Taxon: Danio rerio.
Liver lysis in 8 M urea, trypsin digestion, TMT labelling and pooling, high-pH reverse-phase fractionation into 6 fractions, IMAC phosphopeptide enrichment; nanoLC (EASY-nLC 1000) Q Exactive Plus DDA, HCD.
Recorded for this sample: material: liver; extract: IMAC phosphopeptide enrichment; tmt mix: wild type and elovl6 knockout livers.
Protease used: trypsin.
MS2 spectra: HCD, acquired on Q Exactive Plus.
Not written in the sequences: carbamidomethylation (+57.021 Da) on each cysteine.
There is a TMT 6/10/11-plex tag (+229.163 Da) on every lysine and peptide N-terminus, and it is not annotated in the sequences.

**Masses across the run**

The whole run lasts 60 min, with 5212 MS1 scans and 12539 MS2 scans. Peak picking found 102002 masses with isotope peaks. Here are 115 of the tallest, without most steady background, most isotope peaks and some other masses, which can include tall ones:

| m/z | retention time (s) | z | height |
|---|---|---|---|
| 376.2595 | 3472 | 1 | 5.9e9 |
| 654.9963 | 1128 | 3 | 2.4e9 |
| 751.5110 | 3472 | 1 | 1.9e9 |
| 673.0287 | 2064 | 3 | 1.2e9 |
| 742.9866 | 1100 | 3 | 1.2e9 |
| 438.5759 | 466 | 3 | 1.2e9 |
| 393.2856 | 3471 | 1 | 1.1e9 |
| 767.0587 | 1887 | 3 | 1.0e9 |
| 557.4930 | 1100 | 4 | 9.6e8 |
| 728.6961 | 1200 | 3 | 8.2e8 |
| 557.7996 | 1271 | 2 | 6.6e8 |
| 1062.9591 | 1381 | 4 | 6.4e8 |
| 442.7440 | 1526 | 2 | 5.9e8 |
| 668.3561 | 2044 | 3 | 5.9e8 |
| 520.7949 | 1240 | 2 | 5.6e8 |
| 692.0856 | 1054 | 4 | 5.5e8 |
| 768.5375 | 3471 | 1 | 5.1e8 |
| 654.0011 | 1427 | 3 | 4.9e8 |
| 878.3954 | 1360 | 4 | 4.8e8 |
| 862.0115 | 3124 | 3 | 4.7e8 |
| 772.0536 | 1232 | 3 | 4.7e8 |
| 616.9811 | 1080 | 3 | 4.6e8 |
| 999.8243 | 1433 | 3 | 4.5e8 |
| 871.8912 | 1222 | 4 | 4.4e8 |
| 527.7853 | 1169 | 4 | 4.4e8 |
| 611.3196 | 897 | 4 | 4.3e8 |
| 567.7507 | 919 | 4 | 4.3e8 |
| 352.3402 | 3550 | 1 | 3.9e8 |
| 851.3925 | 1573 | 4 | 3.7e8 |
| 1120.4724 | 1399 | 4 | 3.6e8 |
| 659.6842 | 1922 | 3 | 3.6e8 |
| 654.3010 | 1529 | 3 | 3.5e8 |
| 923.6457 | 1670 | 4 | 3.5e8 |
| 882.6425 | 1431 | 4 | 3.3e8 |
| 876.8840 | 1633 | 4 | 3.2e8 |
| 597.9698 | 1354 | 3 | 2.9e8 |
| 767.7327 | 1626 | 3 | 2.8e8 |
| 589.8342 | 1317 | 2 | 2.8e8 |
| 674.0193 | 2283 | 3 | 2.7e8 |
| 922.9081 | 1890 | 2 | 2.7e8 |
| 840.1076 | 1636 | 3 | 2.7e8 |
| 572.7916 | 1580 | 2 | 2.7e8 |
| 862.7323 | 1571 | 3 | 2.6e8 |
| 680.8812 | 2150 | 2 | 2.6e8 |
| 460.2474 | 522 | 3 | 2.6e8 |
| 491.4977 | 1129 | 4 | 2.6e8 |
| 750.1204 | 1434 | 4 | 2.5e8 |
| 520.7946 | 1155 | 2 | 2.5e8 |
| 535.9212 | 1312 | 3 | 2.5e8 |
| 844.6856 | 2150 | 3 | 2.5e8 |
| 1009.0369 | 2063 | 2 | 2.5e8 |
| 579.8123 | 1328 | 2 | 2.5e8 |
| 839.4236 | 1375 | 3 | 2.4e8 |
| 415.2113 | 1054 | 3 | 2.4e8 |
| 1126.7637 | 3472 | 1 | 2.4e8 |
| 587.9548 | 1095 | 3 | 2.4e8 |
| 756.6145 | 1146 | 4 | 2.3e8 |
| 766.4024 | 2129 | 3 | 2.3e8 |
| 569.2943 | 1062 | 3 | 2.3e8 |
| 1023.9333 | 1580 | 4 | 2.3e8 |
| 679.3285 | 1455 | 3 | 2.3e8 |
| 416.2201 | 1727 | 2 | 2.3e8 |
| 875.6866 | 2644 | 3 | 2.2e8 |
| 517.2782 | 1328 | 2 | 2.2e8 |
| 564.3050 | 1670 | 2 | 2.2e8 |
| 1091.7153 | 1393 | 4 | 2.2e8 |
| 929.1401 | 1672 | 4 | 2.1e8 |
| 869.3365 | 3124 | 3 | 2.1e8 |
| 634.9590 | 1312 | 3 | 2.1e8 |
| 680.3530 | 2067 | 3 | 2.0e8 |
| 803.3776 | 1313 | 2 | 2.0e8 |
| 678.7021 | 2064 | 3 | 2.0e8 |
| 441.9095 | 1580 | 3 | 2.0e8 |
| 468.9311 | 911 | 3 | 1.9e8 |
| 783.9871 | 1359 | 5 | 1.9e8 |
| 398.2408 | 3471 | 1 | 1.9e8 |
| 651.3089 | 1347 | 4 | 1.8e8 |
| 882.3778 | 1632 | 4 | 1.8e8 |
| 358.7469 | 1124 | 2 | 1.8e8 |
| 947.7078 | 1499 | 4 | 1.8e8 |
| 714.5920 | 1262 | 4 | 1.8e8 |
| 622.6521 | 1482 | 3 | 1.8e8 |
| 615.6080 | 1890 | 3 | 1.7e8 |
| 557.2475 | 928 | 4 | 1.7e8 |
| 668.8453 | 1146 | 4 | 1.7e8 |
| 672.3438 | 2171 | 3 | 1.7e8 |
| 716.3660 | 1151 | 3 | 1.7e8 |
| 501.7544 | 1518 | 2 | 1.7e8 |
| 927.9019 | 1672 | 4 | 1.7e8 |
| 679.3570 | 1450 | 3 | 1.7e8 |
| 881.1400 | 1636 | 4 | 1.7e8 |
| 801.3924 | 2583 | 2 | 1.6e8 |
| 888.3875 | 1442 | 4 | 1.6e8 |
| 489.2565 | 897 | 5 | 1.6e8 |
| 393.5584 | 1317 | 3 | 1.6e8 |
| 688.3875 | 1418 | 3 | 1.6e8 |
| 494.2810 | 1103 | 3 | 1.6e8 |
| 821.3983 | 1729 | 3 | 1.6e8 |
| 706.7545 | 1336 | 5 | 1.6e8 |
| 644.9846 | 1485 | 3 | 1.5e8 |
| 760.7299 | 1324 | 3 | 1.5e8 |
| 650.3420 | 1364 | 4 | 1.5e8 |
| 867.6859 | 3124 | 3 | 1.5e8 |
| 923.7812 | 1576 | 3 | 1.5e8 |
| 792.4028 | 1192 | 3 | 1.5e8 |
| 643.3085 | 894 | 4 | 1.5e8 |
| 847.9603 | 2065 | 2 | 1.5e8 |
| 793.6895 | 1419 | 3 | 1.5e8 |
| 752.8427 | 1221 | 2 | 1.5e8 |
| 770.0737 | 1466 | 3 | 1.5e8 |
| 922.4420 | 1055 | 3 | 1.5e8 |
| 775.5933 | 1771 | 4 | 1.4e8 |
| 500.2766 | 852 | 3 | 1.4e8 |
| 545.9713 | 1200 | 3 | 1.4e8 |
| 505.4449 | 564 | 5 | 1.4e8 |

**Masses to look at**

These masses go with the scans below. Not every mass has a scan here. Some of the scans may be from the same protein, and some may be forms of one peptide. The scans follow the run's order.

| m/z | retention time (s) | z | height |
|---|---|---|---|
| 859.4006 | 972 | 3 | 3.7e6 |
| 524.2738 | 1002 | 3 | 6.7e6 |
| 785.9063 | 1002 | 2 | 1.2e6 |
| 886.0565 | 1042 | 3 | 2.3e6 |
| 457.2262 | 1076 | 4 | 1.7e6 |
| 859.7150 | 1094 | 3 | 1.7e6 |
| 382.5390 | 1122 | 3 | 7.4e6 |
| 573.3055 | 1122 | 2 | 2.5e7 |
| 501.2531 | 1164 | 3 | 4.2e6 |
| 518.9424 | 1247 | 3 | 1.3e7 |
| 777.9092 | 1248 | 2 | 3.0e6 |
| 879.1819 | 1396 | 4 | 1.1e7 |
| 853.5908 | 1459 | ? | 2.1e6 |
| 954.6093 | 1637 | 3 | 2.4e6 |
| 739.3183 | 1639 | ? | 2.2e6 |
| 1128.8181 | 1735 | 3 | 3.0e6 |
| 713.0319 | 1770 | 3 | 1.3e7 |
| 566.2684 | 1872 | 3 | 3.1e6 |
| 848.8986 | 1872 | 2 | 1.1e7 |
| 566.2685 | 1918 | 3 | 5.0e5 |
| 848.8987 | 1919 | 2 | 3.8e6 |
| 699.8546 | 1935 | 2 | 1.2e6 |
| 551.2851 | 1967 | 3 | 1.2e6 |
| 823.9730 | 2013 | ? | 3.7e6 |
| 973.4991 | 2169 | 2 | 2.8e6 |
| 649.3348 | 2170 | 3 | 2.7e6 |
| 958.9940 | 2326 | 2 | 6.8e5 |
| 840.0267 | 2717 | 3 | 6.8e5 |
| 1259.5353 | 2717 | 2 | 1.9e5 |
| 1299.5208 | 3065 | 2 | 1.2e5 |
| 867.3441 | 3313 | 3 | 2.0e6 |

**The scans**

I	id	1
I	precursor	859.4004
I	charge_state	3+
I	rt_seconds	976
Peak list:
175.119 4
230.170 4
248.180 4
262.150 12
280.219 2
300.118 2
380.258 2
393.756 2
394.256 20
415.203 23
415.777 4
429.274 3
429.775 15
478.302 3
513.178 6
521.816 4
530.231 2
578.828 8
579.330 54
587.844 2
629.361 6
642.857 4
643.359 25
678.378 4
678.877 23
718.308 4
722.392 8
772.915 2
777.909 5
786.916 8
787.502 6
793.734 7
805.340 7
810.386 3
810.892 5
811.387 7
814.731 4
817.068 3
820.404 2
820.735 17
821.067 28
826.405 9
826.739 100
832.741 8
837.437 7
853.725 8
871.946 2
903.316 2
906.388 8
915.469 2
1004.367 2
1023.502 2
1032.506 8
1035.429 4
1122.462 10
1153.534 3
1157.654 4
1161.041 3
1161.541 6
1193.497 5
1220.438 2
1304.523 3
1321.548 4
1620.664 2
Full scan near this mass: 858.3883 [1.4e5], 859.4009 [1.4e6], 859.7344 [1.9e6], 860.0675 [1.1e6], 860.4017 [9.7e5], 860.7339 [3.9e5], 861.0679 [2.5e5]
What it could be:
  KAEAPSDQASETSSTDGNS[Phospho]R [firm, 99%]
Identified fragments: 826.739 [precursor-H3PO4^3+]; 579.330 [b7^2+]; 643.359 [b8^2+]; 678.877 [b9^2+]; 415.203 [y4-H3PO4]; 394.256 [b3^2+]; 429.775 [b4^2+]; 1122.462 [y11-H3PO4]; 786.916 [b11^2+]; 722.392 [b10^2+]; 1032.506 [b16^2+]; 906.388 [y9-H3PO4]; 853.725 [precursor-NH3^3+]; 837.437 [b12^2+]; 805.340 [y8-H3PO4]; 513.178 [y4]; 787.502 [b3]; 1193.497 [y12-H3PO4]; 777.909 [b11-H2O^2+]; 175.119 [y1]; 718.308 [y7-H3PO4]; 1157.654 [b7]; 1035.429 [y10-H3PO4]; 1321.548 [y13-H3PO4]; 521.816 [b6^2+]; 230.170 [intact tag]; 478.302 [b5^2+]; 530.231 [y5-H3PO4]; 1220.438 [y11]; 903.316 [y8]; 1620.664 [y16-H3PO4]; 871.946 [b13-H2O^2+]; 300.118 [internal-PSD]; 915.469 [b14-H2O^2+]; 1023.502 [b16-H2O^2+]; 1004.367 [y9]

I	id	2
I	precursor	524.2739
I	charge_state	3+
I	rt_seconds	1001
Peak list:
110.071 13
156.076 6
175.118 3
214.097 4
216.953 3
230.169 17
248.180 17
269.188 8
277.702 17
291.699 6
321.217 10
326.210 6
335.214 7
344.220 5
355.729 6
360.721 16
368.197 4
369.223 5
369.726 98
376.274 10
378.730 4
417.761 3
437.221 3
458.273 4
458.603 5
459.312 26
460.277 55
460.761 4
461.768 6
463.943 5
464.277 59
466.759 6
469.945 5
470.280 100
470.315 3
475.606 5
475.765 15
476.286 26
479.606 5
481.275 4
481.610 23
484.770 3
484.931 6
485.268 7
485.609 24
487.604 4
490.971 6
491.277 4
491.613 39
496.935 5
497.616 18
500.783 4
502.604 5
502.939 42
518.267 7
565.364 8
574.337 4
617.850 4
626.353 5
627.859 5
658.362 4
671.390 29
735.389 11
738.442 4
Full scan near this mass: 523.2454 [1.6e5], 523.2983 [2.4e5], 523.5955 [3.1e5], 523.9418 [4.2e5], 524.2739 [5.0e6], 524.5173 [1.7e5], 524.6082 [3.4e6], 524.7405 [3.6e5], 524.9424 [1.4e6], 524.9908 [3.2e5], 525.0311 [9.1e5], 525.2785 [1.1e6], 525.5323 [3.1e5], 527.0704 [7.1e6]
What it could be:
  RPVSS[Phospho]PDM[Oxidation]K [fair, 70%]
  RPVS[Phospho]SPDM[Oxidation]K [speculative, 30%]
Same sequence; the site is what is uncertain.
Identified fragments for the first candidate: 369.726 [b5-H3PO4^2+]; 502.939 [precursor-CH4SO^3+]; 491.613 [precursor-H3PO4^3+]; 671.390 [y4-CH4SO]; 459.312 [y2-CH4SO]; 230.169 [intact tag]; 475.765 [b7-H3PO4^2+]; 735.389 [y4]; 376.274 [y1]; 565.364 [b3-NH3]; 518.267 [precursor-H2O^3+]; 335.214 [b4^2+]; 326.210 [b4-H2O^2+]; 291.699 [b3^2+]; 574.337 [y3-CH4SO]; 738.442 [b5-H3PO4]; 368.197 [y4^2+]

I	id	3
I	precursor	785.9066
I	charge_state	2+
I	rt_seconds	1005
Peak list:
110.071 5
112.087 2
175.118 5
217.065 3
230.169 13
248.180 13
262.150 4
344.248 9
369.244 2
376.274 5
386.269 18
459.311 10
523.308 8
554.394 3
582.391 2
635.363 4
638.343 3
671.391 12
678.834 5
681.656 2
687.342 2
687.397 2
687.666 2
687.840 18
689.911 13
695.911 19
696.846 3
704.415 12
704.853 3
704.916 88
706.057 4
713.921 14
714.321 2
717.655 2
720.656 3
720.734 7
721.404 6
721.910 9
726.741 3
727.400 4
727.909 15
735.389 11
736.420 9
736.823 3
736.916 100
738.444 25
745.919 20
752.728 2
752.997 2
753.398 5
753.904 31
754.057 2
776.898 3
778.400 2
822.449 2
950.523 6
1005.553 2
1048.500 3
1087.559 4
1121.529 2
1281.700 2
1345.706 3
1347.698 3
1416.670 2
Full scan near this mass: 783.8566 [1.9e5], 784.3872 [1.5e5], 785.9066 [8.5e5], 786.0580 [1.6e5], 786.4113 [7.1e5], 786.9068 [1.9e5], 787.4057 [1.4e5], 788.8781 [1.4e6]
What it could be:
  RPVSS[Phospho]PDM[Oxidation]K [fair, 65%]
  RPVS[Phospho]SPDM[Oxidation]K [speculative, 35%]
Same sequence; the site is what is uncertain.
Identified fragments for the first candidate: 736.916 [precursor-H3PO4^2+]; 753.904 [precursor-CH4SO^2+]; 738.444 [b5-H3PO4]; 386.269 [b1]; 230.169 [intact tag]; 671.391 [y4-CH4SO]; 735.389 [y4]; 459.311 [y2-CH4SO]; 523.308 [y2]; 950.523 [b7-H3PO4]; 376.274 [y1]; 1087.559 [y8-H3PO4]; 1048.500 [b7]; 776.898 [precursor-H2O^2+]; 554.394 [a3]; 638.343 [y3]; 582.391 [b3]; 112.087 [imm(R-NH3)]

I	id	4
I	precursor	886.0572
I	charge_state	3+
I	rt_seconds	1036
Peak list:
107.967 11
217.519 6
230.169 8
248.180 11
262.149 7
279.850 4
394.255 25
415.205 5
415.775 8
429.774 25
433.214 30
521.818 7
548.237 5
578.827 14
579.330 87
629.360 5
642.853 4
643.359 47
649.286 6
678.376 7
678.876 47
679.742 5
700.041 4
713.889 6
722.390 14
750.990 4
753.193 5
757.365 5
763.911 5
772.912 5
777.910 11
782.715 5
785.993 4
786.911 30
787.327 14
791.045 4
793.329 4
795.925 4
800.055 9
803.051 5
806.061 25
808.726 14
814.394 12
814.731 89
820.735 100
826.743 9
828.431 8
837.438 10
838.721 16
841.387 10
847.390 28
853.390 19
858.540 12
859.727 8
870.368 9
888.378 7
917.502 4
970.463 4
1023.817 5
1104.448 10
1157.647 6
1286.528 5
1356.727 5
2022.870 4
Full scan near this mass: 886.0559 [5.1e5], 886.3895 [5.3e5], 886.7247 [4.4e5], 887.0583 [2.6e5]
Compared with scan 1, the neutral mass is about 79.97 Da heavier. Recurring here: that scan's b6^2+, b7, b7^2+, b8^2+, b9^2+, b10^2+, b11^2+ and b12^2+.
What it could be:
  KAEAPSDQASETS[Phospho]S[Phospho]TDGNSR [tentative, 50%]
  KAEAPSDQASET[Phospho]SS[Phospho]TDGNSR [speculative, 25%]
  KAEAPSDQASET[Phospho]S[Phospho]STDGNSR [speculative, 15%]
Same sequence; the site is what is uncertain.
Identified fragments for the first candidate: 579.330 [b7^2+]; 643.359 [b8^2+]; 678.876 [b9^2+]; 433.214 [y4]; 786.911 [b11^2+]; 394.255 [b3^2+]; 429.774 [b4^2+]; 853.390 [precursor-H3PO4^3+]; 722.390 [b10^2+]; 858.540 [b4]; 777.910 [b11-H2O^2+]; 837.438 [b12^2+]; 828.431 [b12-H2O^2+]; 230.169 [intact tag]; 262.149 [y2]; 521.818 [b6^2+]; 649.286 [y6]; 1157.647 [b7]; 713.889 [b10-NH3^2+]; 1356.727 [b9]; 548.237 [y5]; 415.205 [y4-H2O]

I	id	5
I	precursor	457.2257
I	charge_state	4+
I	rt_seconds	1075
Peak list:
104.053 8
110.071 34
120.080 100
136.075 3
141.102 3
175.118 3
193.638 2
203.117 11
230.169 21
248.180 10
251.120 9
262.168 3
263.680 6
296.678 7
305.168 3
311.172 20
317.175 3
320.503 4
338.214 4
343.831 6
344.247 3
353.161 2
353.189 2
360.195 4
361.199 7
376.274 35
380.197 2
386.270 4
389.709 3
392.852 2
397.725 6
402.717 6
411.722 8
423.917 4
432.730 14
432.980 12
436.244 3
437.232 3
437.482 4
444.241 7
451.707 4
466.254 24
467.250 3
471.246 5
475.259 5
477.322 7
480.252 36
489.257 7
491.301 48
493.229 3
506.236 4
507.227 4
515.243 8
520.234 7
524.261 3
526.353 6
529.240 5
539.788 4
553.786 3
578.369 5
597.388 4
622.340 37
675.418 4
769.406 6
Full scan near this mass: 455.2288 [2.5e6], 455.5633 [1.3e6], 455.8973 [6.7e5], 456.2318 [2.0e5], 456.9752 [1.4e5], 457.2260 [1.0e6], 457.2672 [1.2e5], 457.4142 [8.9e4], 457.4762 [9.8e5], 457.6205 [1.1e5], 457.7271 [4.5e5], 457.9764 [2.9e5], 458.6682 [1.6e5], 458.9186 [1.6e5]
What it could be:
  RHS[Phospho]ETHFMDK [firm, 99%]
Identified fragments: 120.080 [imm(F)]; 491.301 [y2]; 622.340 [y3]; 480.252 [b6-H3PO4^2+]; 376.274 [y1]; 110.071 [imm(H)]; 230.169 [intact tag]; 432.730 [precursor-H3PO4^4+]; 432.980 [precursor-H3PO4^4+ isotope]; 411.722 [b5-H3PO4^2+]; 104.053 [imm(M)]; 520.234 [b6-H2O^2+]; 296.678 [b3-H3PO4^2+]; 361.199 [b4-H3PO4^2+]; 769.406 [y4]; 529.240 [b6^2+]; 451.707 [b5-H2O^2+]; 386.270 [b1]; 262.168 [b2^2+]; 553.786 [b7-H3PO4^2+]; 193.638 [b1^2+]; 353.161 [b6^3+]

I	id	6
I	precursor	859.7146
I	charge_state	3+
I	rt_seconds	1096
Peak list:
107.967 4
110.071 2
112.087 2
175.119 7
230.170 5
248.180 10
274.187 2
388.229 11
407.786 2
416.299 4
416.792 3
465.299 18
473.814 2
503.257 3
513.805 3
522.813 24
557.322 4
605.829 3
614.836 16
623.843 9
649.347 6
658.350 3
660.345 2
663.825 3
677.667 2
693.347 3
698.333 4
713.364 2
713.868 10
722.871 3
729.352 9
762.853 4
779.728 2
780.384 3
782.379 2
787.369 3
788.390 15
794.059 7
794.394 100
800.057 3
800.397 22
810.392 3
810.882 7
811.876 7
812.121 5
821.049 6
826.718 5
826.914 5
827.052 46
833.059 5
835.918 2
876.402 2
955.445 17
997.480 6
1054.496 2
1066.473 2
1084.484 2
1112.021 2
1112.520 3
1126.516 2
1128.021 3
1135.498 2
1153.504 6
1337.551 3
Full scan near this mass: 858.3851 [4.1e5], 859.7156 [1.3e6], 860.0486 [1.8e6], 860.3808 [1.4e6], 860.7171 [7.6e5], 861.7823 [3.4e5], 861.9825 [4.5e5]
What it could be:
  RKADDS[Phospho]DS[Phospho]EPEPEDNVR [firm, 99%]
Identified fragments: 827.052 [precursor-H3PO4^3+]; 522.813 [b5^2+]; 465.299 [b4^2+]; 955.445 [y8]; 614.836 [b7-H3PO4^2+]; 388.229 [y3]; 729.352 [y6]; 175.119 [y1]; 1153.504 [y10-H3PO4]; 230.170 [intact tag]; 557.322 [b6-H3PO4^2+]; 762.853 [b9-H3PO4^2+]; 698.333 [b8-H3PO4^2+]; 663.825 [b7^2+]; 503.257 [y4]; 513.805 [b5-H2O^2+]; 274.187 [y2]; 407.786 [b3^2+]; 1084.484 [y9]; 112.087 [imm(R-NH3)]; 1066.473 [y9-H2O]

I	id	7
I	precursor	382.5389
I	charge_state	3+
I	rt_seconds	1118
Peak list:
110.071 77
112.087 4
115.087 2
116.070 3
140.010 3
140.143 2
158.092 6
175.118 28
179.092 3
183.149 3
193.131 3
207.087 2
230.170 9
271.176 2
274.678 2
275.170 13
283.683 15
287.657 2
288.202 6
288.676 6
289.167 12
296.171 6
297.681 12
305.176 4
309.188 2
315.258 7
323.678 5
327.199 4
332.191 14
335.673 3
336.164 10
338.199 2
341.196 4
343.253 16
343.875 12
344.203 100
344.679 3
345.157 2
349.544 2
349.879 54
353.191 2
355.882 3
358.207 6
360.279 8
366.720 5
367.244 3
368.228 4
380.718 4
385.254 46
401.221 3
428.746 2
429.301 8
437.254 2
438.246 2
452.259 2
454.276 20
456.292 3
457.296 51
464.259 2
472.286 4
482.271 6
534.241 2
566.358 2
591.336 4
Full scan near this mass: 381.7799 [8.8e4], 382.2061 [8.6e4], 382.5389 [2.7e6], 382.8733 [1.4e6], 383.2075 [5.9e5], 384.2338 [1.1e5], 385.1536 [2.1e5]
What it could be:
  LNHS[Phospho]PLR [good, 90%]
Identified fragments: 110.071 [imm(H)]; 349.879 [precursor-H3PO4^3+]; 457.296 [b2]; 385.254 [y3]; 175.118 [y1]; 454.276 [y4-H3PO4]; 343.253 [b1]; 332.191 [b4-H3PO4^2+]; 289.167 [b3-NH3^2+]; 297.681 [b3^2+]; 230.170 [intact tag]; 429.301 [a2]; 315.258 [a1]; 296.171 [y5-H3PO4^2+]; 288.676 [b3-H2O^2+]; 158.092 [y1-NH3]; 288.202 [y2]; 591.336 [y5-H3PO4]; 380.718 [b5-H3PO4^2+]; 112.087 [imm(R-NH3)]; 368.228 [y3-NH3]; 367.244 [y3-H2O]; 193.131 [y3^2+]; 271.176 [y2-NH3]; 353.191 [y6-H3PO4^2+]; 566.358 [a3]; 534.241 [y4-H2O]; 345.157 [y5^2+]

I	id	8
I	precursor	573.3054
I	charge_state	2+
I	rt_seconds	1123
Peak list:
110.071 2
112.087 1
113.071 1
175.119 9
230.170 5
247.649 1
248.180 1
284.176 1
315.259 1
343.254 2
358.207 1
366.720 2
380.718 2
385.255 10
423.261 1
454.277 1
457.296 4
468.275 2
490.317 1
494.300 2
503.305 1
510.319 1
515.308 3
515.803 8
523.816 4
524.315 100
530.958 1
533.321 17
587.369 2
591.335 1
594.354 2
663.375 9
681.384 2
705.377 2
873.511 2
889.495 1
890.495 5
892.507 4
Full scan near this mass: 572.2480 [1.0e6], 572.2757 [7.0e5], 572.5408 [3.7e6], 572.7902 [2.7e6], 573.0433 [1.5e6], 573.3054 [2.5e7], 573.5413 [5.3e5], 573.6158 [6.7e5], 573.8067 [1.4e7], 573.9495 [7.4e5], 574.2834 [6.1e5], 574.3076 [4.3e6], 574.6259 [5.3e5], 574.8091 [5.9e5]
Same neutral mass as scan 7, in a different charge state and at about the same time. The peaks in common include that scan's b1, b2, y1 and y3.
What it could be:
  LNHS[Phospho]PLR [fair, 80%]
  none of these [speculative, 20%]
Identified fragments: 524.315 [precursor-H3PO4^2+]; 385.255 [y3]; 663.375 [b4-H3PO4]; 175.119 [y1]; 230.170 [intact tag]; 457.296 [b2]; 343.254 [b1]; 705.377 [y6-H3PO4]; 873.511 [b6-H3PO4]; 110.071 [imm(H)]; 594.354 [b3]; 380.718 [b5-H3PO4^2+]; 591.335 [y5-H3PO4]; 112.087 [imm(R-NH3)]; 315.259 [a1]; 454.277 [y4-H3PO4]

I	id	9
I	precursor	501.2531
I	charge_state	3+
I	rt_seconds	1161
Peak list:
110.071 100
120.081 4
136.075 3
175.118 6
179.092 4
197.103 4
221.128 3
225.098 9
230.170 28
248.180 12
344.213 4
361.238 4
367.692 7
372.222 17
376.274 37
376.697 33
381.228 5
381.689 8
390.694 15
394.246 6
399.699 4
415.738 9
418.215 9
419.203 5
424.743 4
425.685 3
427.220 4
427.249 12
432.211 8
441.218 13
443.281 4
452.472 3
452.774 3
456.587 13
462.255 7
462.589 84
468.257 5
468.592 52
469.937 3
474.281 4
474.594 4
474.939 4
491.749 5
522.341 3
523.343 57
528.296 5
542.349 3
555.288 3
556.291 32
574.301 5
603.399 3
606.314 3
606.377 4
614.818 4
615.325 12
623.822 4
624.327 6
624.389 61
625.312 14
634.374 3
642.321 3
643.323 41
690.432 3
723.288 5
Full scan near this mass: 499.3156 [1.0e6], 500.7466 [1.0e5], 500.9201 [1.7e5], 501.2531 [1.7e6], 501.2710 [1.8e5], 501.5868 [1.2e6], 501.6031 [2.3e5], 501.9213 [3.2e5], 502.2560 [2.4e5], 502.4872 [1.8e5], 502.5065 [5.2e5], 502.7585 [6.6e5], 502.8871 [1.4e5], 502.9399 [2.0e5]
What it could be:
  GGTES[Phospho]HTFK [tentative, 55%]
  GGT[Phospho]ESHTFK [tentative, 45%]
Same sequence; the site is what is uncertain.
Identified fragments for the first candidate: 110.071 [imm(H)]; 624.389 [y3]; 523.343 [y2]; 468.592 [precursor-H3PO4^3+]; 643.323 [b5-H3PO4]; 376.274 [y1]; 556.291 [b4-H2O]; 230.170 [intact tag]; 372.222 [y4-H2O^2+]; 390.694 [b6-H3PO4^2+]; 441.218 [b7-H3PO4^2+]; 427.249 [b3-H2O]; 415.738 [y5-H3PO4^2+]; 381.228 [y4^2+]; 574.301 [b4]; 723.288 [b5-H2O]; 606.377 [y3-H2O]; 120.081 [imm(F)]; 344.213 [b2]

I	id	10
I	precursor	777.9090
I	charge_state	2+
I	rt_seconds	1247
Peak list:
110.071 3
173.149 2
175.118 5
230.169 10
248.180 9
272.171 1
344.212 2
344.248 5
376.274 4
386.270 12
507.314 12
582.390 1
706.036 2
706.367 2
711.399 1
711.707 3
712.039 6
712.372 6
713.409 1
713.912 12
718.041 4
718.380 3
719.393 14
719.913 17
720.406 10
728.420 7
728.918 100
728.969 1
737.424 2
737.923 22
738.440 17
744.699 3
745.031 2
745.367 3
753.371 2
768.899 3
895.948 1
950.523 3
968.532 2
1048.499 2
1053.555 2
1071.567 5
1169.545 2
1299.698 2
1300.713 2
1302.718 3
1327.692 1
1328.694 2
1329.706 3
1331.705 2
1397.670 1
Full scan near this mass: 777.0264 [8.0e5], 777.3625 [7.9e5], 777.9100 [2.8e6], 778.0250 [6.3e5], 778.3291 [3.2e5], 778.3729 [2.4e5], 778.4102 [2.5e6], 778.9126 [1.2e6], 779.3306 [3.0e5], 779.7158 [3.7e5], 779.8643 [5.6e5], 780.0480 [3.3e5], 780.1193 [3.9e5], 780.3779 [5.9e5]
What it could be:
  RPVSS[Phospho]PDMK [good, 85%]
  RPVS[Phospho]SPDMK [speculative, 15%]
Same sequence; the site is what is uncertain.
Identified fragments for the first candidate: 728.918 [precursor-H3PO4^2+]; 738.440 [b5-H3PO4]; 719.393 [y4]; 386.270 [b1]; 507.314 [y2]; 230.169 [intact tag]; 1071.567 [y8-H3PO4]; 376.274 [y1]; 950.523 [b7-H3PO4]; 768.899 [precursor-H2O^2+]; 1169.545 [y8]; 1048.499 [b7]; 582.390 [b3]

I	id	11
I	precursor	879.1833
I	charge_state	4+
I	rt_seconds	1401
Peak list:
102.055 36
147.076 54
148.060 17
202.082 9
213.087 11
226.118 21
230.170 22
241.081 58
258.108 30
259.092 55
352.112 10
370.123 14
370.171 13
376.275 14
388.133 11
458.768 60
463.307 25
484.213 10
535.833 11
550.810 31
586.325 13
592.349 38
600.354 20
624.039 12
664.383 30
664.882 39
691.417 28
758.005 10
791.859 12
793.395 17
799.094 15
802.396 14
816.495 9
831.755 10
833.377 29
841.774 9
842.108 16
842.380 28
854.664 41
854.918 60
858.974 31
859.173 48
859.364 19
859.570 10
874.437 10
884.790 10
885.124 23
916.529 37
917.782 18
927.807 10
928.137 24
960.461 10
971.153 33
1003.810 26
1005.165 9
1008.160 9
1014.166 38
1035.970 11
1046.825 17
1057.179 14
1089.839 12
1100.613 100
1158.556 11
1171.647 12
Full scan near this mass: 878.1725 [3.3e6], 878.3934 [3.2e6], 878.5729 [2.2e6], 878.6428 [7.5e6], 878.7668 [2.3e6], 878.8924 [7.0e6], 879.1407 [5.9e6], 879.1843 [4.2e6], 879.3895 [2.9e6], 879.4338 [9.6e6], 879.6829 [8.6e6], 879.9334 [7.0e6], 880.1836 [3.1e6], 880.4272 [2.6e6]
What it could be:
  NKDES[Phospho]QSEGSTPSGQNSAAPSPQVESK [speculative, 30%]
  NKDESQSEGST[Phospho]PSGQNSAAPSPQVESK [speculative, 20%]
  NKDESQSEGS[Phospho]TPSGQNSAAPSPQVESK [speculative, 15%]
  NKDESQS[Phospho]EGSTPSGQNSAAPSPQVESK [speculative, 15%]
  none of these [speculative, 20%]
Same sequence; the site is what is uncertain.
Identified fragments for the first candidate: 1100.613 [y8]; 458.768 [y6^2+]; 592.349 [y3]; 916.529 [y6]; 102.055 [imm(E)]; 550.810 [y8^2+]; 691.417 [y4]; 842.380 [b11-H2O^2+]; 463.307 [y2]; 230.170 [intact tag]; 376.275 [y1]; 802.396 [b11-H3PO4^2+]; 370.171 [internal-PSGQ]; 586.325 [y9^2+]; 791.859 [b10-H2O^2+]; 1171.647 [y9]; 1035.970 [b15^2+]; 1158.556 [b19-H3PO4^2+]; 484.213 [internal-PSGQN]; 816.495 [b3]

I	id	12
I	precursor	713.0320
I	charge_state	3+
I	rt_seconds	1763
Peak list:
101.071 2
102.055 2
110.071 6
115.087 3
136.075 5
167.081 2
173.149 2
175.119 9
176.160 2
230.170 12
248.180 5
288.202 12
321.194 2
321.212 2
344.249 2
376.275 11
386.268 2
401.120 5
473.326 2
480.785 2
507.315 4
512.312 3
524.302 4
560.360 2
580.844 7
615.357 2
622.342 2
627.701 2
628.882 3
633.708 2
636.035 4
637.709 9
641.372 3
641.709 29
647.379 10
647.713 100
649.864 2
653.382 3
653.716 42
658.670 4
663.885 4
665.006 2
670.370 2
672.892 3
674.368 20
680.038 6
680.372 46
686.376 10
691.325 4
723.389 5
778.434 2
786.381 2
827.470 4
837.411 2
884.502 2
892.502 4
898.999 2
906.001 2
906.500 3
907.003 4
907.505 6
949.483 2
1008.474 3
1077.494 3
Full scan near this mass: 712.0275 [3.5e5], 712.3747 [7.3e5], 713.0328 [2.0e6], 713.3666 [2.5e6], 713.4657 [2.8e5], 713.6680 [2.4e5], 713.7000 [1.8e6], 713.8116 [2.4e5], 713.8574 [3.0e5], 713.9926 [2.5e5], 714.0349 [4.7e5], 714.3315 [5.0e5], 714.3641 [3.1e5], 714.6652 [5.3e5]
What it could be:
  RGS[Phospho]ISS[Phospho]LSGKEELR [tentative, 50%]
  RGSIS[Phospho]S[Phospho]LSGKEELR [speculative, 35%]
  RGS[Phospho]IS[Phospho]SLSGKEELR [speculative, 5%]
Same sequence; the site is what is uncertain.
Identified fragments for the first candidate: 680.372 [precursor-H3PO4^3+]; 230.170 [intact tag]; 288.202 [y2]; 175.119 [y1]; 580.844 [y8^2+]; 524.302 [y7^2+]; 512.312 [b3-H3PO4]; 102.055 [imm(E)]; 615.357 [y9-H3PO4^2+]; 386.268 [b1]; 480.785 [y6^2+]

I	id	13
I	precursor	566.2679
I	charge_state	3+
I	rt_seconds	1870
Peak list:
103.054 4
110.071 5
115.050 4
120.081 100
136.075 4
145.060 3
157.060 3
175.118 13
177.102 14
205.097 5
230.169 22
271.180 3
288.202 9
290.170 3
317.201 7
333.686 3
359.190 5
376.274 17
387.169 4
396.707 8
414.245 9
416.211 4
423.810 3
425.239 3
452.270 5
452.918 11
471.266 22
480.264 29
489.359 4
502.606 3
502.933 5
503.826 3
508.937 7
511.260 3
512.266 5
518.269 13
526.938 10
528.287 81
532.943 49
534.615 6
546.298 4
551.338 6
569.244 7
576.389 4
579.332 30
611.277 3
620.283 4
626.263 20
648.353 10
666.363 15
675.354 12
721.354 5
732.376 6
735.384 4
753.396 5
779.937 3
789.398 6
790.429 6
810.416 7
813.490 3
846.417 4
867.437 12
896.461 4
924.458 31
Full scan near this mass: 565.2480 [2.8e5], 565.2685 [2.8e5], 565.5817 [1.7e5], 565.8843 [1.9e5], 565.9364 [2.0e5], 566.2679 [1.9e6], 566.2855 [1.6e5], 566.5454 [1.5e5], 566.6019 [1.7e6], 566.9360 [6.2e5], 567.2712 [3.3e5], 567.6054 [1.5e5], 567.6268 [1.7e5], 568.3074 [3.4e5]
What it could be:
  SYVSSGGGFGGGS[Phospho]LR [firm, 99%]
Identified fragments: 120.081 [imm(F)]; 528.287 [y6-H3PO4]; 924.458 [b8]; 579.332 [b3]; 480.264 [b2]; 471.266 [y5-H3PO4]; 230.169 [intact tag]; 626.263 [y6]; 666.363 [b4]; 177.102 [internal-GF-CO]; 175.118 [y1]; 675.354 [y7-H3PO4]; 867.437 [b7]; 648.353 [b4-H2O]; 288.202 [y2]; 414.245 [y4-H3PO4]; 810.416 [b6]; 317.201 [b1]; 569.244 [y5]; 789.398 [y9-H3PO4]; 732.376 [y8-H3PO4]; 551.338 [a3]; 753.396 [b5]; 452.270 [a2]; 205.097 [internal-GF]; 846.417 [y10-H3PO4]; 136.075 [imm(Y)]; 735.384 [b5-H2O]; 115.050 [internal-GG]; 896.461 [a8]; 387.169 [y7^2+]; 145.060 [internal-SG]

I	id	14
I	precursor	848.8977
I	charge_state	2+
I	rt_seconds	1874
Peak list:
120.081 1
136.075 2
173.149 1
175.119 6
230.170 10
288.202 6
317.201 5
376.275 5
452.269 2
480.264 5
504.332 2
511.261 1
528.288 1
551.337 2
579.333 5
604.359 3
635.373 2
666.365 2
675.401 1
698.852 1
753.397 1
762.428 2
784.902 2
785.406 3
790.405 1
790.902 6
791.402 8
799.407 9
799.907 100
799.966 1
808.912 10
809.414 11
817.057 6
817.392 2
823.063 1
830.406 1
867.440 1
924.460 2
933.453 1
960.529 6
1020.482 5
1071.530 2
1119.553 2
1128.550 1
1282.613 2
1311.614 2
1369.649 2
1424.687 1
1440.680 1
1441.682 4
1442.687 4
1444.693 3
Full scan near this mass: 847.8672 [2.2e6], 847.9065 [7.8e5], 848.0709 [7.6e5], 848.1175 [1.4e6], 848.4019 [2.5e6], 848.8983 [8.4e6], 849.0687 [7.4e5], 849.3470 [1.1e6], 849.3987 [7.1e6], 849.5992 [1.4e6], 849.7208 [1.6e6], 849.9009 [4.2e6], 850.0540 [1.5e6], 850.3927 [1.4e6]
Same neutral mass as scan 13, at another charge and at about the same time. The peaks in common include that scan's b2, b3, b4, b5, b7, b8, y1 and y2.
What it could be:
  SYVSSGGGFGGGS[Phospho]LR [firm, 99%]
Identified fragments: 799.907 [precursor-H3PO4^2+]; 230.170 [intact tag]; 175.119 [y1]; 288.202 [y2]; 317.201 [b1]; 579.333 [b3]; 480.264 [b2]; 1020.482 [y12-H3PO4]; 1119.553 [y13-H3PO4]; 1071.530 [b9]; 136.075 [imm(Y)]; 924.460 [b8]; 666.365 [b4]; 1311.614 [b13-H3PO4]; 1282.613 [y14-H3PO4]; 551.337 [a3]; 452.269 [a2]; 1424.687 [b14-H3PO4]; 1128.550 [b10]; 933.453 [y11-H3PO4]; 753.397 [b5]; 120.081 [imm(F)]; 528.288 [y6-H3PO4]; 867.440 [b7]

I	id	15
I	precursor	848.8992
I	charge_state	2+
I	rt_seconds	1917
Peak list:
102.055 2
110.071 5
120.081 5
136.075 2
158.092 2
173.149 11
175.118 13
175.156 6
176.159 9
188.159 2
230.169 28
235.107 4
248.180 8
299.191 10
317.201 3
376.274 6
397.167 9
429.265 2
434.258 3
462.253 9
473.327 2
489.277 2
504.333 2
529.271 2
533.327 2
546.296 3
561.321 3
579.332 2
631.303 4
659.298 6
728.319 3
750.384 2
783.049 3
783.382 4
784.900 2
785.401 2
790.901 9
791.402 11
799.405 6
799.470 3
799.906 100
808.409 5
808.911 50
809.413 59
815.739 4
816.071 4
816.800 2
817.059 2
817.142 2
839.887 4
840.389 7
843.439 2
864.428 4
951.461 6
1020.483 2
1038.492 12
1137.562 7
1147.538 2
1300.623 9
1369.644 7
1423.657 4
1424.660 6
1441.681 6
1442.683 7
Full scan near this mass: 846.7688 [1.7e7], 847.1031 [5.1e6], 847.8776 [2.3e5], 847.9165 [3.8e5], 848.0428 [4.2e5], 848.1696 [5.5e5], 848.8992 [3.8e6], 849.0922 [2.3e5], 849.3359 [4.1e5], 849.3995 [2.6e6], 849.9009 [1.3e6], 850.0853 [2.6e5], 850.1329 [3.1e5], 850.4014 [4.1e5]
What it could be:
  S[Phospho]YVSSGGGFGGGSLR [firm, 99%]
Identified fragments: 799.906 [precursor-H3PO4^2+]; 230.169 [intact tag]; 175.118 [y1]; 1038.492 [y12]; 397.167 [b1]; 1300.623 [y14]; 462.253 [b2-H3PO4]; 840.389 [precursor-NH3^2+]; 1137.562 [y13]; 951.461 [y11]; 659.298 [b3]; 120.081 [imm(F)]; 839.887 [precursor-H2O^2+]; 864.428 [y10]; 631.303 [a3]; 561.321 [b3-H3PO4]; 728.319 [b4-H2O]; 546.296 [y6]; 136.075 [imm(Y)]; 529.271 [y6-NH3]; 158.092 [y1-NH3]; 1020.483 [y12-H2O]; 750.384 [y8]; 489.277 [y5]

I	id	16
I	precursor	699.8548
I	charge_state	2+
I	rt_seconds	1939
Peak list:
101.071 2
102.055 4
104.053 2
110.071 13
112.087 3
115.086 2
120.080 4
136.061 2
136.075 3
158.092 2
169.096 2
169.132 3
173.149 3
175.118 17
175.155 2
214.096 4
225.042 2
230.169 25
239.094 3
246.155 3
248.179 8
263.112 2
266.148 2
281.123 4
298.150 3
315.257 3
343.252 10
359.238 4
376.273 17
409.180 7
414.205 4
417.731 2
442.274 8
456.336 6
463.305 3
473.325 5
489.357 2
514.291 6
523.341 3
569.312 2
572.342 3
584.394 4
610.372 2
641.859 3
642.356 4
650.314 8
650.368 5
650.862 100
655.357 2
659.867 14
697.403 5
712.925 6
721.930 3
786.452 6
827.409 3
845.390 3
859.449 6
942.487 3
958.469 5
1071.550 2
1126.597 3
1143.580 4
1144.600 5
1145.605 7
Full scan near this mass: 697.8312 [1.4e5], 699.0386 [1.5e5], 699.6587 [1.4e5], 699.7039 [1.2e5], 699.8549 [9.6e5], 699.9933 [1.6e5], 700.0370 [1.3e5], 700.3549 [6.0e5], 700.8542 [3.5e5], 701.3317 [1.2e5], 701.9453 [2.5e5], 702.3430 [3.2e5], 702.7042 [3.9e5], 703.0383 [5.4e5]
What it could be:
  LIQCDT[Phospho]LAR [firm, 99%]
Identified fragments: 650.862 [precursor-H3PO4^2+]; 230.169 [intact tag]; 175.118 [y1]; 343.252 [b1]; 442.274 [y4-H3PO4]; 456.336 [b2]; 859.449 [b5]; 958.469 [y8-H3PO4]; 359.238 [y3]; 584.394 [b3]; 942.487 [b6-H3PO4]; 315.257 [a1]; 845.390 [y7-H3PO4]; 112.087 [imm(R-NH3)]; 246.155 [y2]; 1126.597 [b8-H3PO4]; 101.071 [imm(Q)]; 158.092 [y1-NH3]

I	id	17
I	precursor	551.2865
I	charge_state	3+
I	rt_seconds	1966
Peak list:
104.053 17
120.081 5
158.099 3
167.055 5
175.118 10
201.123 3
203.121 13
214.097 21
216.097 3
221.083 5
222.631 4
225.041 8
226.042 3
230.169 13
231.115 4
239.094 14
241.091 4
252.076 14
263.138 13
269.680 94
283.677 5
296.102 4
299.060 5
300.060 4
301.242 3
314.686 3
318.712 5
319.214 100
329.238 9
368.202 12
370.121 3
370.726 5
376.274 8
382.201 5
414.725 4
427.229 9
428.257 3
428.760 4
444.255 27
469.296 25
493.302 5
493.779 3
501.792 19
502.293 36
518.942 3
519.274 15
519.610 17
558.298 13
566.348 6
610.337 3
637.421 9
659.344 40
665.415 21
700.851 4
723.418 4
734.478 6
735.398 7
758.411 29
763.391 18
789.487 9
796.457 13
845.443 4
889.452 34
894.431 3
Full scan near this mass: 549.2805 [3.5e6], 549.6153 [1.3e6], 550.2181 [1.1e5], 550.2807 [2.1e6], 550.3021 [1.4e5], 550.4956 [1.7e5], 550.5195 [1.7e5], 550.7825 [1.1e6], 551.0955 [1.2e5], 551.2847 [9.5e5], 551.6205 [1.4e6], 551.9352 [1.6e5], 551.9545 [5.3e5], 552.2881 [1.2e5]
What it could be:
  VAS[Phospho]PVMVTNPATR [firm, 99%]
Identified fragments: 659.344 [y6]; 889.452 [y8]; 758.411 [y7]; 444.255 [y4]; 469.296 [b3-H3PO4]; 665.415 [b5-H3PO4]; 763.391 [b5]; 104.053 [imm(M)]; 230.169 [intact tag]; 558.298 [y5]; 796.457 [b6-H3PO4]; 175.118 [y1]; 427.229 [y4-NH3]; 329.238 [b1]; 735.398 [a5]; 566.348 [b4-H3PO4]; 222.631 [y4^2+]; 894.431 [b6]; 301.242 [a1]

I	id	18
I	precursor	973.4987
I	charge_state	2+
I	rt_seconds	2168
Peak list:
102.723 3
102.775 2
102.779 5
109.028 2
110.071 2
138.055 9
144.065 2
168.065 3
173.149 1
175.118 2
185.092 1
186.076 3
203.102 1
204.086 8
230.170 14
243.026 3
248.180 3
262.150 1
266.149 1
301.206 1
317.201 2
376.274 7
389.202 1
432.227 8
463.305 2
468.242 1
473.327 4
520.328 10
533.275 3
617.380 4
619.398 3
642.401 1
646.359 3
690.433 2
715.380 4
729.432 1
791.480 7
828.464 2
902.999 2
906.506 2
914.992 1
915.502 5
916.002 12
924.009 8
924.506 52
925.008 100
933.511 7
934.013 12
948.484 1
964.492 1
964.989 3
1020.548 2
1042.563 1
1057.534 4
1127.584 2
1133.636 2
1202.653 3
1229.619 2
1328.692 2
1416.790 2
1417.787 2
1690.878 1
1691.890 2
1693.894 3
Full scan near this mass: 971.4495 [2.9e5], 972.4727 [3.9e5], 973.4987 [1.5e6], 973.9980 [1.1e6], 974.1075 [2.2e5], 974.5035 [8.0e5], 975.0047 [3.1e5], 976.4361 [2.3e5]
What it could be:
  SDTLS[Phospho]LNDTAVGSK [firm, 99%]
Identified fragments: 925.008 [precursor-H3PO4^2+ isotope]; 924.506 [precursor-H3PO4^2+]; 230.170 [intact tag]; 520.328 [y3]; 432.227 [b2]; 376.274 [y1]; 791.480 [y6]; 715.380 [b5-H3PO4]; 1057.534 [b8-H3PO4]; 646.359 [b4]; 533.275 [b3]; 1202.653 [y10-H3PO4]; 964.989 [precursor-NH3^2+]; 619.398 [y4]; 1020.548 [y8]; 317.201 [b1]; 828.464 [b6-H3PO4]; 463.305 [y2]; 1417.787 [y12-H3PO4 isotope]; 1133.636 [y9]; 906.506 [y7]; 1416.790 [y12-H3PO4]; 690.433 [y5]; 1229.619 [b10-H3PO4]; 1328.692 [b11-H3PO4]; 964.492 [precursor-H2O^2+]

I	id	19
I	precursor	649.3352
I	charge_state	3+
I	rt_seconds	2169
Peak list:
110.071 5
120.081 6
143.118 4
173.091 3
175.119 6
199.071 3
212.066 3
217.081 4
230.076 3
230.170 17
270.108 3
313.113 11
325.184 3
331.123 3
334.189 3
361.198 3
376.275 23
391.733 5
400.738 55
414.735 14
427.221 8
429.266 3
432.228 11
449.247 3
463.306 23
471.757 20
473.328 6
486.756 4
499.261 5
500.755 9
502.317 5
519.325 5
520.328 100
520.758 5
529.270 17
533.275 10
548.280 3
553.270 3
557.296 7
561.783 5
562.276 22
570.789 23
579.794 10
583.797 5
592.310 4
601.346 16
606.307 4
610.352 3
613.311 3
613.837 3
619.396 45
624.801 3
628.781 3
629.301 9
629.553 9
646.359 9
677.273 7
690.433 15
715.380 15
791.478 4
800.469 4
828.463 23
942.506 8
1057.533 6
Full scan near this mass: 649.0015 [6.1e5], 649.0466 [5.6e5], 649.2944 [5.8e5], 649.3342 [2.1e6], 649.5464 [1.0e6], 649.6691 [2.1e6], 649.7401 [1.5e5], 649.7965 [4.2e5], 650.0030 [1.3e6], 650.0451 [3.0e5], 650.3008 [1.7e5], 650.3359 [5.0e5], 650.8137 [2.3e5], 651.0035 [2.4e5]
Same neutral mass as scan 18, in a different charge state and at about the same time. The peaks in common include scan 18's b3, b4, y1, y2, y3, y4, y5 and y6.
What it could be:
  SDTLS[Phospho]LNDTAVGSK [firm, 99%]
Identified fragments: 520.328 [y3]; 619.396 [y4]; 828.463 [b6-H3PO4]; 376.275 [y1]; 463.306 [y2]; 230.170 [intact tag]; 690.433 [y5]; 715.380 [b5-H3PO4]; 432.228 [b2]; 313.113 [internal-NDT-H2O]; 533.275 [b3]; 646.359 [b4]; 942.506 [b7-H3PO4]; 1057.533 [b8-H3PO4]; 502.317 [y3-H2O]; 791.478 [y6]; 217.081 [internal-DT]; 199.071 [internal-DT-H2O]; 230.076 [internal-ND]; 173.091 [internal-TA]; 331.123 [internal-NDT]

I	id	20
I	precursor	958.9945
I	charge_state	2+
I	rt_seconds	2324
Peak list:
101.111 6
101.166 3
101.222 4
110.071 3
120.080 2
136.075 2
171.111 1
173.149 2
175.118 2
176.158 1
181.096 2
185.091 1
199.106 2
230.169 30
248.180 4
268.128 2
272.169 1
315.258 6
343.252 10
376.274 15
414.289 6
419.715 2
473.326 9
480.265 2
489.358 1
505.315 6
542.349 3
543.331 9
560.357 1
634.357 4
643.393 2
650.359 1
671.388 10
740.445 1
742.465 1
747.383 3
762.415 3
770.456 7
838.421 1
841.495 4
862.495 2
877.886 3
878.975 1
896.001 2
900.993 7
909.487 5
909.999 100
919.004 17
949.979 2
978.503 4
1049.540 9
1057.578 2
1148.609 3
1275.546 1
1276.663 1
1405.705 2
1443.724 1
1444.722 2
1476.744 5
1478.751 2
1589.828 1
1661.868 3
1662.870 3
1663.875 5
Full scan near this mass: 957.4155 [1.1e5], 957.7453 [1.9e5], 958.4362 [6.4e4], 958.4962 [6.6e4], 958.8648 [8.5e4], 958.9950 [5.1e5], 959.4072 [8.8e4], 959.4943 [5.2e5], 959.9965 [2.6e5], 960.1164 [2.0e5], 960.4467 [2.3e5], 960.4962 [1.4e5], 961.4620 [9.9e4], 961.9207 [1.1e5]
What it could be:
  IAEQVAS[Phospho]FQEEK [firm, 99%]
Identified fragments: 909.999 [precursor-H3PO4^2+]; 230.169 [intact tag]; 376.274 [y1]; 671.388 [b4]; 343.252 [b1]; 1049.540 [y7-H3PO4]; 543.331 [b3]; 770.456 [b5]; 505.315 [y2]; 315.258 [a1]; 414.289 [b2]; 909.487 [y5]; 1476.744 [y11-H3PO4]; 841.495 [b6]; 978.503 [y6-H3PO4]; 634.357 [y3]; 1148.609 [y8-H3PO4]; 762.415 [y4]; 1405.705 [y10-H3PO4]; 1057.578 [b8-H3PO4]; 949.979 [precursor-H2O^2+]; 643.393 [a4]; 120.080 [imm(F)]; 1444.722 [b11-H3PO4 isotope]; 742.465 [a5]; 1276.663 [y9-H3PO4]; 1443.724 [b11-H3PO4]; 171.111 [internal-VA]

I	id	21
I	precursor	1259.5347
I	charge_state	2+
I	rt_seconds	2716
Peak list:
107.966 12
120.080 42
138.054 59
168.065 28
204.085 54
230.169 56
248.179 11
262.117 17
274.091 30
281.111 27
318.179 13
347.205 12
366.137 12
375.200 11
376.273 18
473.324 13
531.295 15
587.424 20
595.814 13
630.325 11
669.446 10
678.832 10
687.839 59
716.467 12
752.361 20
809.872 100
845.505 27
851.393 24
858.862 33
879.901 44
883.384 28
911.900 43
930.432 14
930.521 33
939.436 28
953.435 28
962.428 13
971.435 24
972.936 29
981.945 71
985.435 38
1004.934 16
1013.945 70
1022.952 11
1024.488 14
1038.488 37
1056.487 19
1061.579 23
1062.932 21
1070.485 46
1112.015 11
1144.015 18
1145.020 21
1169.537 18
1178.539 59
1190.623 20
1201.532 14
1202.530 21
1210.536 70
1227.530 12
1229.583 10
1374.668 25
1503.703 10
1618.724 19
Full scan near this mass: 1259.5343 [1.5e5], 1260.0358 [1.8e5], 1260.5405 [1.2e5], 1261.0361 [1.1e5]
What it could be:
  KEESEES[Phospho]DEDM[Oxidation]GFGLFD [firm, 99%]
Identified fragments: 809.872 [b10-H3PO4^2+]; 1013.945 [b14-H3PO4^2+]; 1210.536 [precursor-H3PO4^2+]; 687.839 [b8-H3PO4^2+]; 230.169 [intact tag]; 1070.485 [b15-H3PO4^2+]; 911.900 [b12-H3PO4^2+]; 120.080 [imm(F)]; 985.435 [b13-H3PO4^2+]; 858.862 [b10^2+]; 883.384 [b11-H3PO4^2+]; 281.111 [y2]; 845.505 [b3]; 1374.668 [b8-H3PO4]; 1061.579 [b5]; 1062.932 [b14^2+]; 1190.623 [b6]; 587.424 [b1]; 752.361 [b9-H3PO4^2+]; 1618.724 [b10-H3PO4]; 1144.015 [b16-H3PO4^2+]; 262.117 [internal-GFG]; 318.179 [internal-FGL]; 716.467 [b2]; 1227.530 [precursor-CH4SO^2+]; 375.200 [internal-GFGL]; 1503.703 [b9-H3PO4]

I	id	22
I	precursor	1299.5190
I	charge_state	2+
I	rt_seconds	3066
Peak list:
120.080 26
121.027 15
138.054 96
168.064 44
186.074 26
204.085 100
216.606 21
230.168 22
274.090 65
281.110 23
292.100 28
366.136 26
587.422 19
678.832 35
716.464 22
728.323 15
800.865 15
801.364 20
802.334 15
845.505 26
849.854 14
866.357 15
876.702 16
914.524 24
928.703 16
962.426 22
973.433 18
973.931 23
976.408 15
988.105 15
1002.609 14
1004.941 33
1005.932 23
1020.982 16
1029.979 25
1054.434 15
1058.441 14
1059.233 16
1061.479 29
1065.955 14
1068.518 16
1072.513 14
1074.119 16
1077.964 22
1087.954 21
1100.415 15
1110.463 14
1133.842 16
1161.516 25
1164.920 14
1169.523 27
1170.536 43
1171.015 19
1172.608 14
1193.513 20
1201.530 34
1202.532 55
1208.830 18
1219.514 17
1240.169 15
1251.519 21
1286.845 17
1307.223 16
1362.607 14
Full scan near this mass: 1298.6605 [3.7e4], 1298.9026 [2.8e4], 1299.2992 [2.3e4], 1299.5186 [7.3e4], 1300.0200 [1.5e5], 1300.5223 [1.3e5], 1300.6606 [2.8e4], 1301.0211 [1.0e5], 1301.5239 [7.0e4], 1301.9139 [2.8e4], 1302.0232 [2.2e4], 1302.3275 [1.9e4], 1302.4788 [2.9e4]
Against scan 21, this peptide measures about 79.97 Da heavier. Shared peaks include that scan's b1, b2, b3 and y2.
What it could be:
  KEES[Phospho]EES[Phospho]DEDM[Oxidation]GFGLFD [good, 90%]
Identified fragments: 120.080 [imm(F)]; 845.505 [b3]; 914.524 [b4-H3PO4]; 281.110 [y2]; 716.464 [b2]; 230.168 [intact tag]; 587.422 [b1]; 802.334 [y7]; 849.854 [b10-H3PO4^2+]; 1110.463 [b15-H3PO4^2+]; 1172.608 [b6-H3PO4]

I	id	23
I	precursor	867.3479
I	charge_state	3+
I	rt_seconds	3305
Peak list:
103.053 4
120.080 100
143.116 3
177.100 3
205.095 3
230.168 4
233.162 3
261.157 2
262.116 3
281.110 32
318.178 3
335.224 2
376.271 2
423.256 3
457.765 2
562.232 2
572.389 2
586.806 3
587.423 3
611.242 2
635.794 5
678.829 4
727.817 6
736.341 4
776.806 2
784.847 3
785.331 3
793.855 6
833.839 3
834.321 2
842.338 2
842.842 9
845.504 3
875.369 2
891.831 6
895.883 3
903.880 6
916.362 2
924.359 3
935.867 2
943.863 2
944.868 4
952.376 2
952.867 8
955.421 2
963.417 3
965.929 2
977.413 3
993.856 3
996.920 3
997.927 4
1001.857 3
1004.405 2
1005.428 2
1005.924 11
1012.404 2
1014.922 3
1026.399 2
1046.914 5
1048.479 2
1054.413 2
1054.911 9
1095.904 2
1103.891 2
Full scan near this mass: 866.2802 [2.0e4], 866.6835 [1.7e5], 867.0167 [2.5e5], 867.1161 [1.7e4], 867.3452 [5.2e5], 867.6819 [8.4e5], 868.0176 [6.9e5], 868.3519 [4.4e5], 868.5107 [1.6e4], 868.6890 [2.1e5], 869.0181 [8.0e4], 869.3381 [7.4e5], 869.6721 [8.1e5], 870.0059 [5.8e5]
What it could be:
  KEES[Phospho]EES[Phospho]DEDM[Oxidation]GFGLFD picked at isotope +2 [tentative, 60%]
  none of these [tentative, 40%]
Identified fragments: 120.080 [imm(F)]; 281.110 [y2]; 727.817 [b8-H3PO4^2+]; 635.794 [b6^2+]; 230.168 [intact tag]; 233.162 [internal-LF-CO]; 177.100 [internal-GF-CO]; 205.095 [internal-GF]; 845.504 [b3]; 586.806 [b6-H3PO4^2+]; 262.116 [internal-GFG]; 587.423 [b1]; 318.178 [internal-FGL]; 423.256 [b3^2+]; 261.157 [internal-LF]; 457.765 [b4-H3PO4^2+]; 776.806 [b8^2+]

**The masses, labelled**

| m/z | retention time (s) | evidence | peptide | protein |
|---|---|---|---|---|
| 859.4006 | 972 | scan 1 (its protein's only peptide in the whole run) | KAEAPSDQASETSSTDGNS[Phospho]R | gtf2h1 (rests on one peptide) |
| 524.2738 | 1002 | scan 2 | RPVSS[Phospho]PDM[Oxidation]K (site uncertain) | hcfc1b |
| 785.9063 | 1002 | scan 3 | RPVSS[Phospho]PDM[Oxidation]K (site uncertain) | hcfc1b |
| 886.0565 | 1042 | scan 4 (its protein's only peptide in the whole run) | KAEAPSDQASETS[Phospho]S[Phospho]TDGNSR (site uncertain) | gtf2h1 (rests on one peptide) |
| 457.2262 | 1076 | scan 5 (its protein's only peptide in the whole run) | RHS[Phospho]ETHFMDK | slc4a8 (rests on one peptide) |
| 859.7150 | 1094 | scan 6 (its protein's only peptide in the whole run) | RKADDS[Phospho]DS[Phospho]EPEPEDNVR | xrn2 (rests on one peptide) |
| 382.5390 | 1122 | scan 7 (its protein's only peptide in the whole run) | LNHS[Phospho]PLR | prpf4ba (rests on one peptide) |
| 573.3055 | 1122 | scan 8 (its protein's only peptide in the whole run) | LNHS[Phospho]PLR (uncertain) | prpf4ba, if the peptide is right (rests on one peptide) |
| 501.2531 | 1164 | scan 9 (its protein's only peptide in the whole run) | GGTES[Phospho]HTFK (site uncertain) | crip1 (rests on one peptide) |
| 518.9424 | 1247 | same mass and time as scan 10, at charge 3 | RPVSS[Phospho]PDMK (site uncertain) | hcfc1b |
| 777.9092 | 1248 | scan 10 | RPVSS[Phospho]PDMK (site uncertain) | hcfc1b |
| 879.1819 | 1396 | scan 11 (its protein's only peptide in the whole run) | NKDES[Phospho]QSEGSTPSGQNSAAPSPQVESK (site uncertain) | myo18ab (rests on one peptide) |
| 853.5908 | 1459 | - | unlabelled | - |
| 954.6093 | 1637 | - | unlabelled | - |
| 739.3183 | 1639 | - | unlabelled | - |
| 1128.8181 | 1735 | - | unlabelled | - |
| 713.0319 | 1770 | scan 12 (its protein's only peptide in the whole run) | RGS[Phospho]ISS[Phospho]LSGKEELR (site uncertain) | phldb2a (rests on one peptide) |
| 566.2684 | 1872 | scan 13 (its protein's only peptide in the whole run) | SYVSSGGGFGGGS[Phospho]LR | krt15 (or a close relative) (rests on one peptide) |
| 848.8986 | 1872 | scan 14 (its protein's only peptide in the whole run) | SYVSSGGGFGGGS[Phospho]LR | krt15 (or a close relative) (rests on one peptide) |
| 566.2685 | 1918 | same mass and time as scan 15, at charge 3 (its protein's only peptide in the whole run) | S[Phospho]YVSSGGGFGGGSLR | krt15 (or a close relative) (rests on one peptide) |
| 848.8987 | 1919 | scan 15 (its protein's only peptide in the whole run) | S[Phospho]YVSSGGGFGGGSLR | krt15 (or a close relative) (rests on one peptide) |
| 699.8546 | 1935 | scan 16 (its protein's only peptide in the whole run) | LIQCDT[Phospho]LAR | arhgap23a (rests on one peptide) |
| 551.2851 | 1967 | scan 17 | VAS[Phospho]PVMVTNPATR | hcfc1b |
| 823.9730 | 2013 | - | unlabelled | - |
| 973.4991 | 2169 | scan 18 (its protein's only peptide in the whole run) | SDTLS[Phospho]LNDTAVGSK | nol10 (rests on one peptide) |
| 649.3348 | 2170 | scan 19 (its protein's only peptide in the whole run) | SDTLS[Phospho]LNDTAVGSK | nol10 (rests on one peptide) |
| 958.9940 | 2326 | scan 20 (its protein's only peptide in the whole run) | IAEQVAS[Phospho]FQEEK | ctnna1 (rests on one peptide) |
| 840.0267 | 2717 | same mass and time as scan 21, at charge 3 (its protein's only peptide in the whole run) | KEESEES[Phospho]DEDM[Oxidation]GFGLFD | rplp2a (rests on one peptide) |
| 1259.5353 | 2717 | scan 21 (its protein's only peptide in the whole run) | KEESEES[Phospho]DEDM[Oxidation]GFGLFD | rplp2a (rests on one peptide) |
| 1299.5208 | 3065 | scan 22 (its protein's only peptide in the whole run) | KEES[Phospho]EES[Phospho]DEDM[Oxidation]GFGLFD | rplp2a (rests on one peptide) |
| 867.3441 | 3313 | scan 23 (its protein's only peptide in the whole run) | KEES[Phospho]EES[Phospho]DEDM[Oxidation]GFGLFD picked at isotope +2 (uncertain) | rplp2a, if the peptide is right (rests on one peptide) |

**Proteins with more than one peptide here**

- Scans 2, 3, 10 and 17: 2 peptides of Host cell factor 1 (hcfc1b, A0A8M9PQY4). These scans cover residues 574-586 and 1974-1982 of its 1993 residues.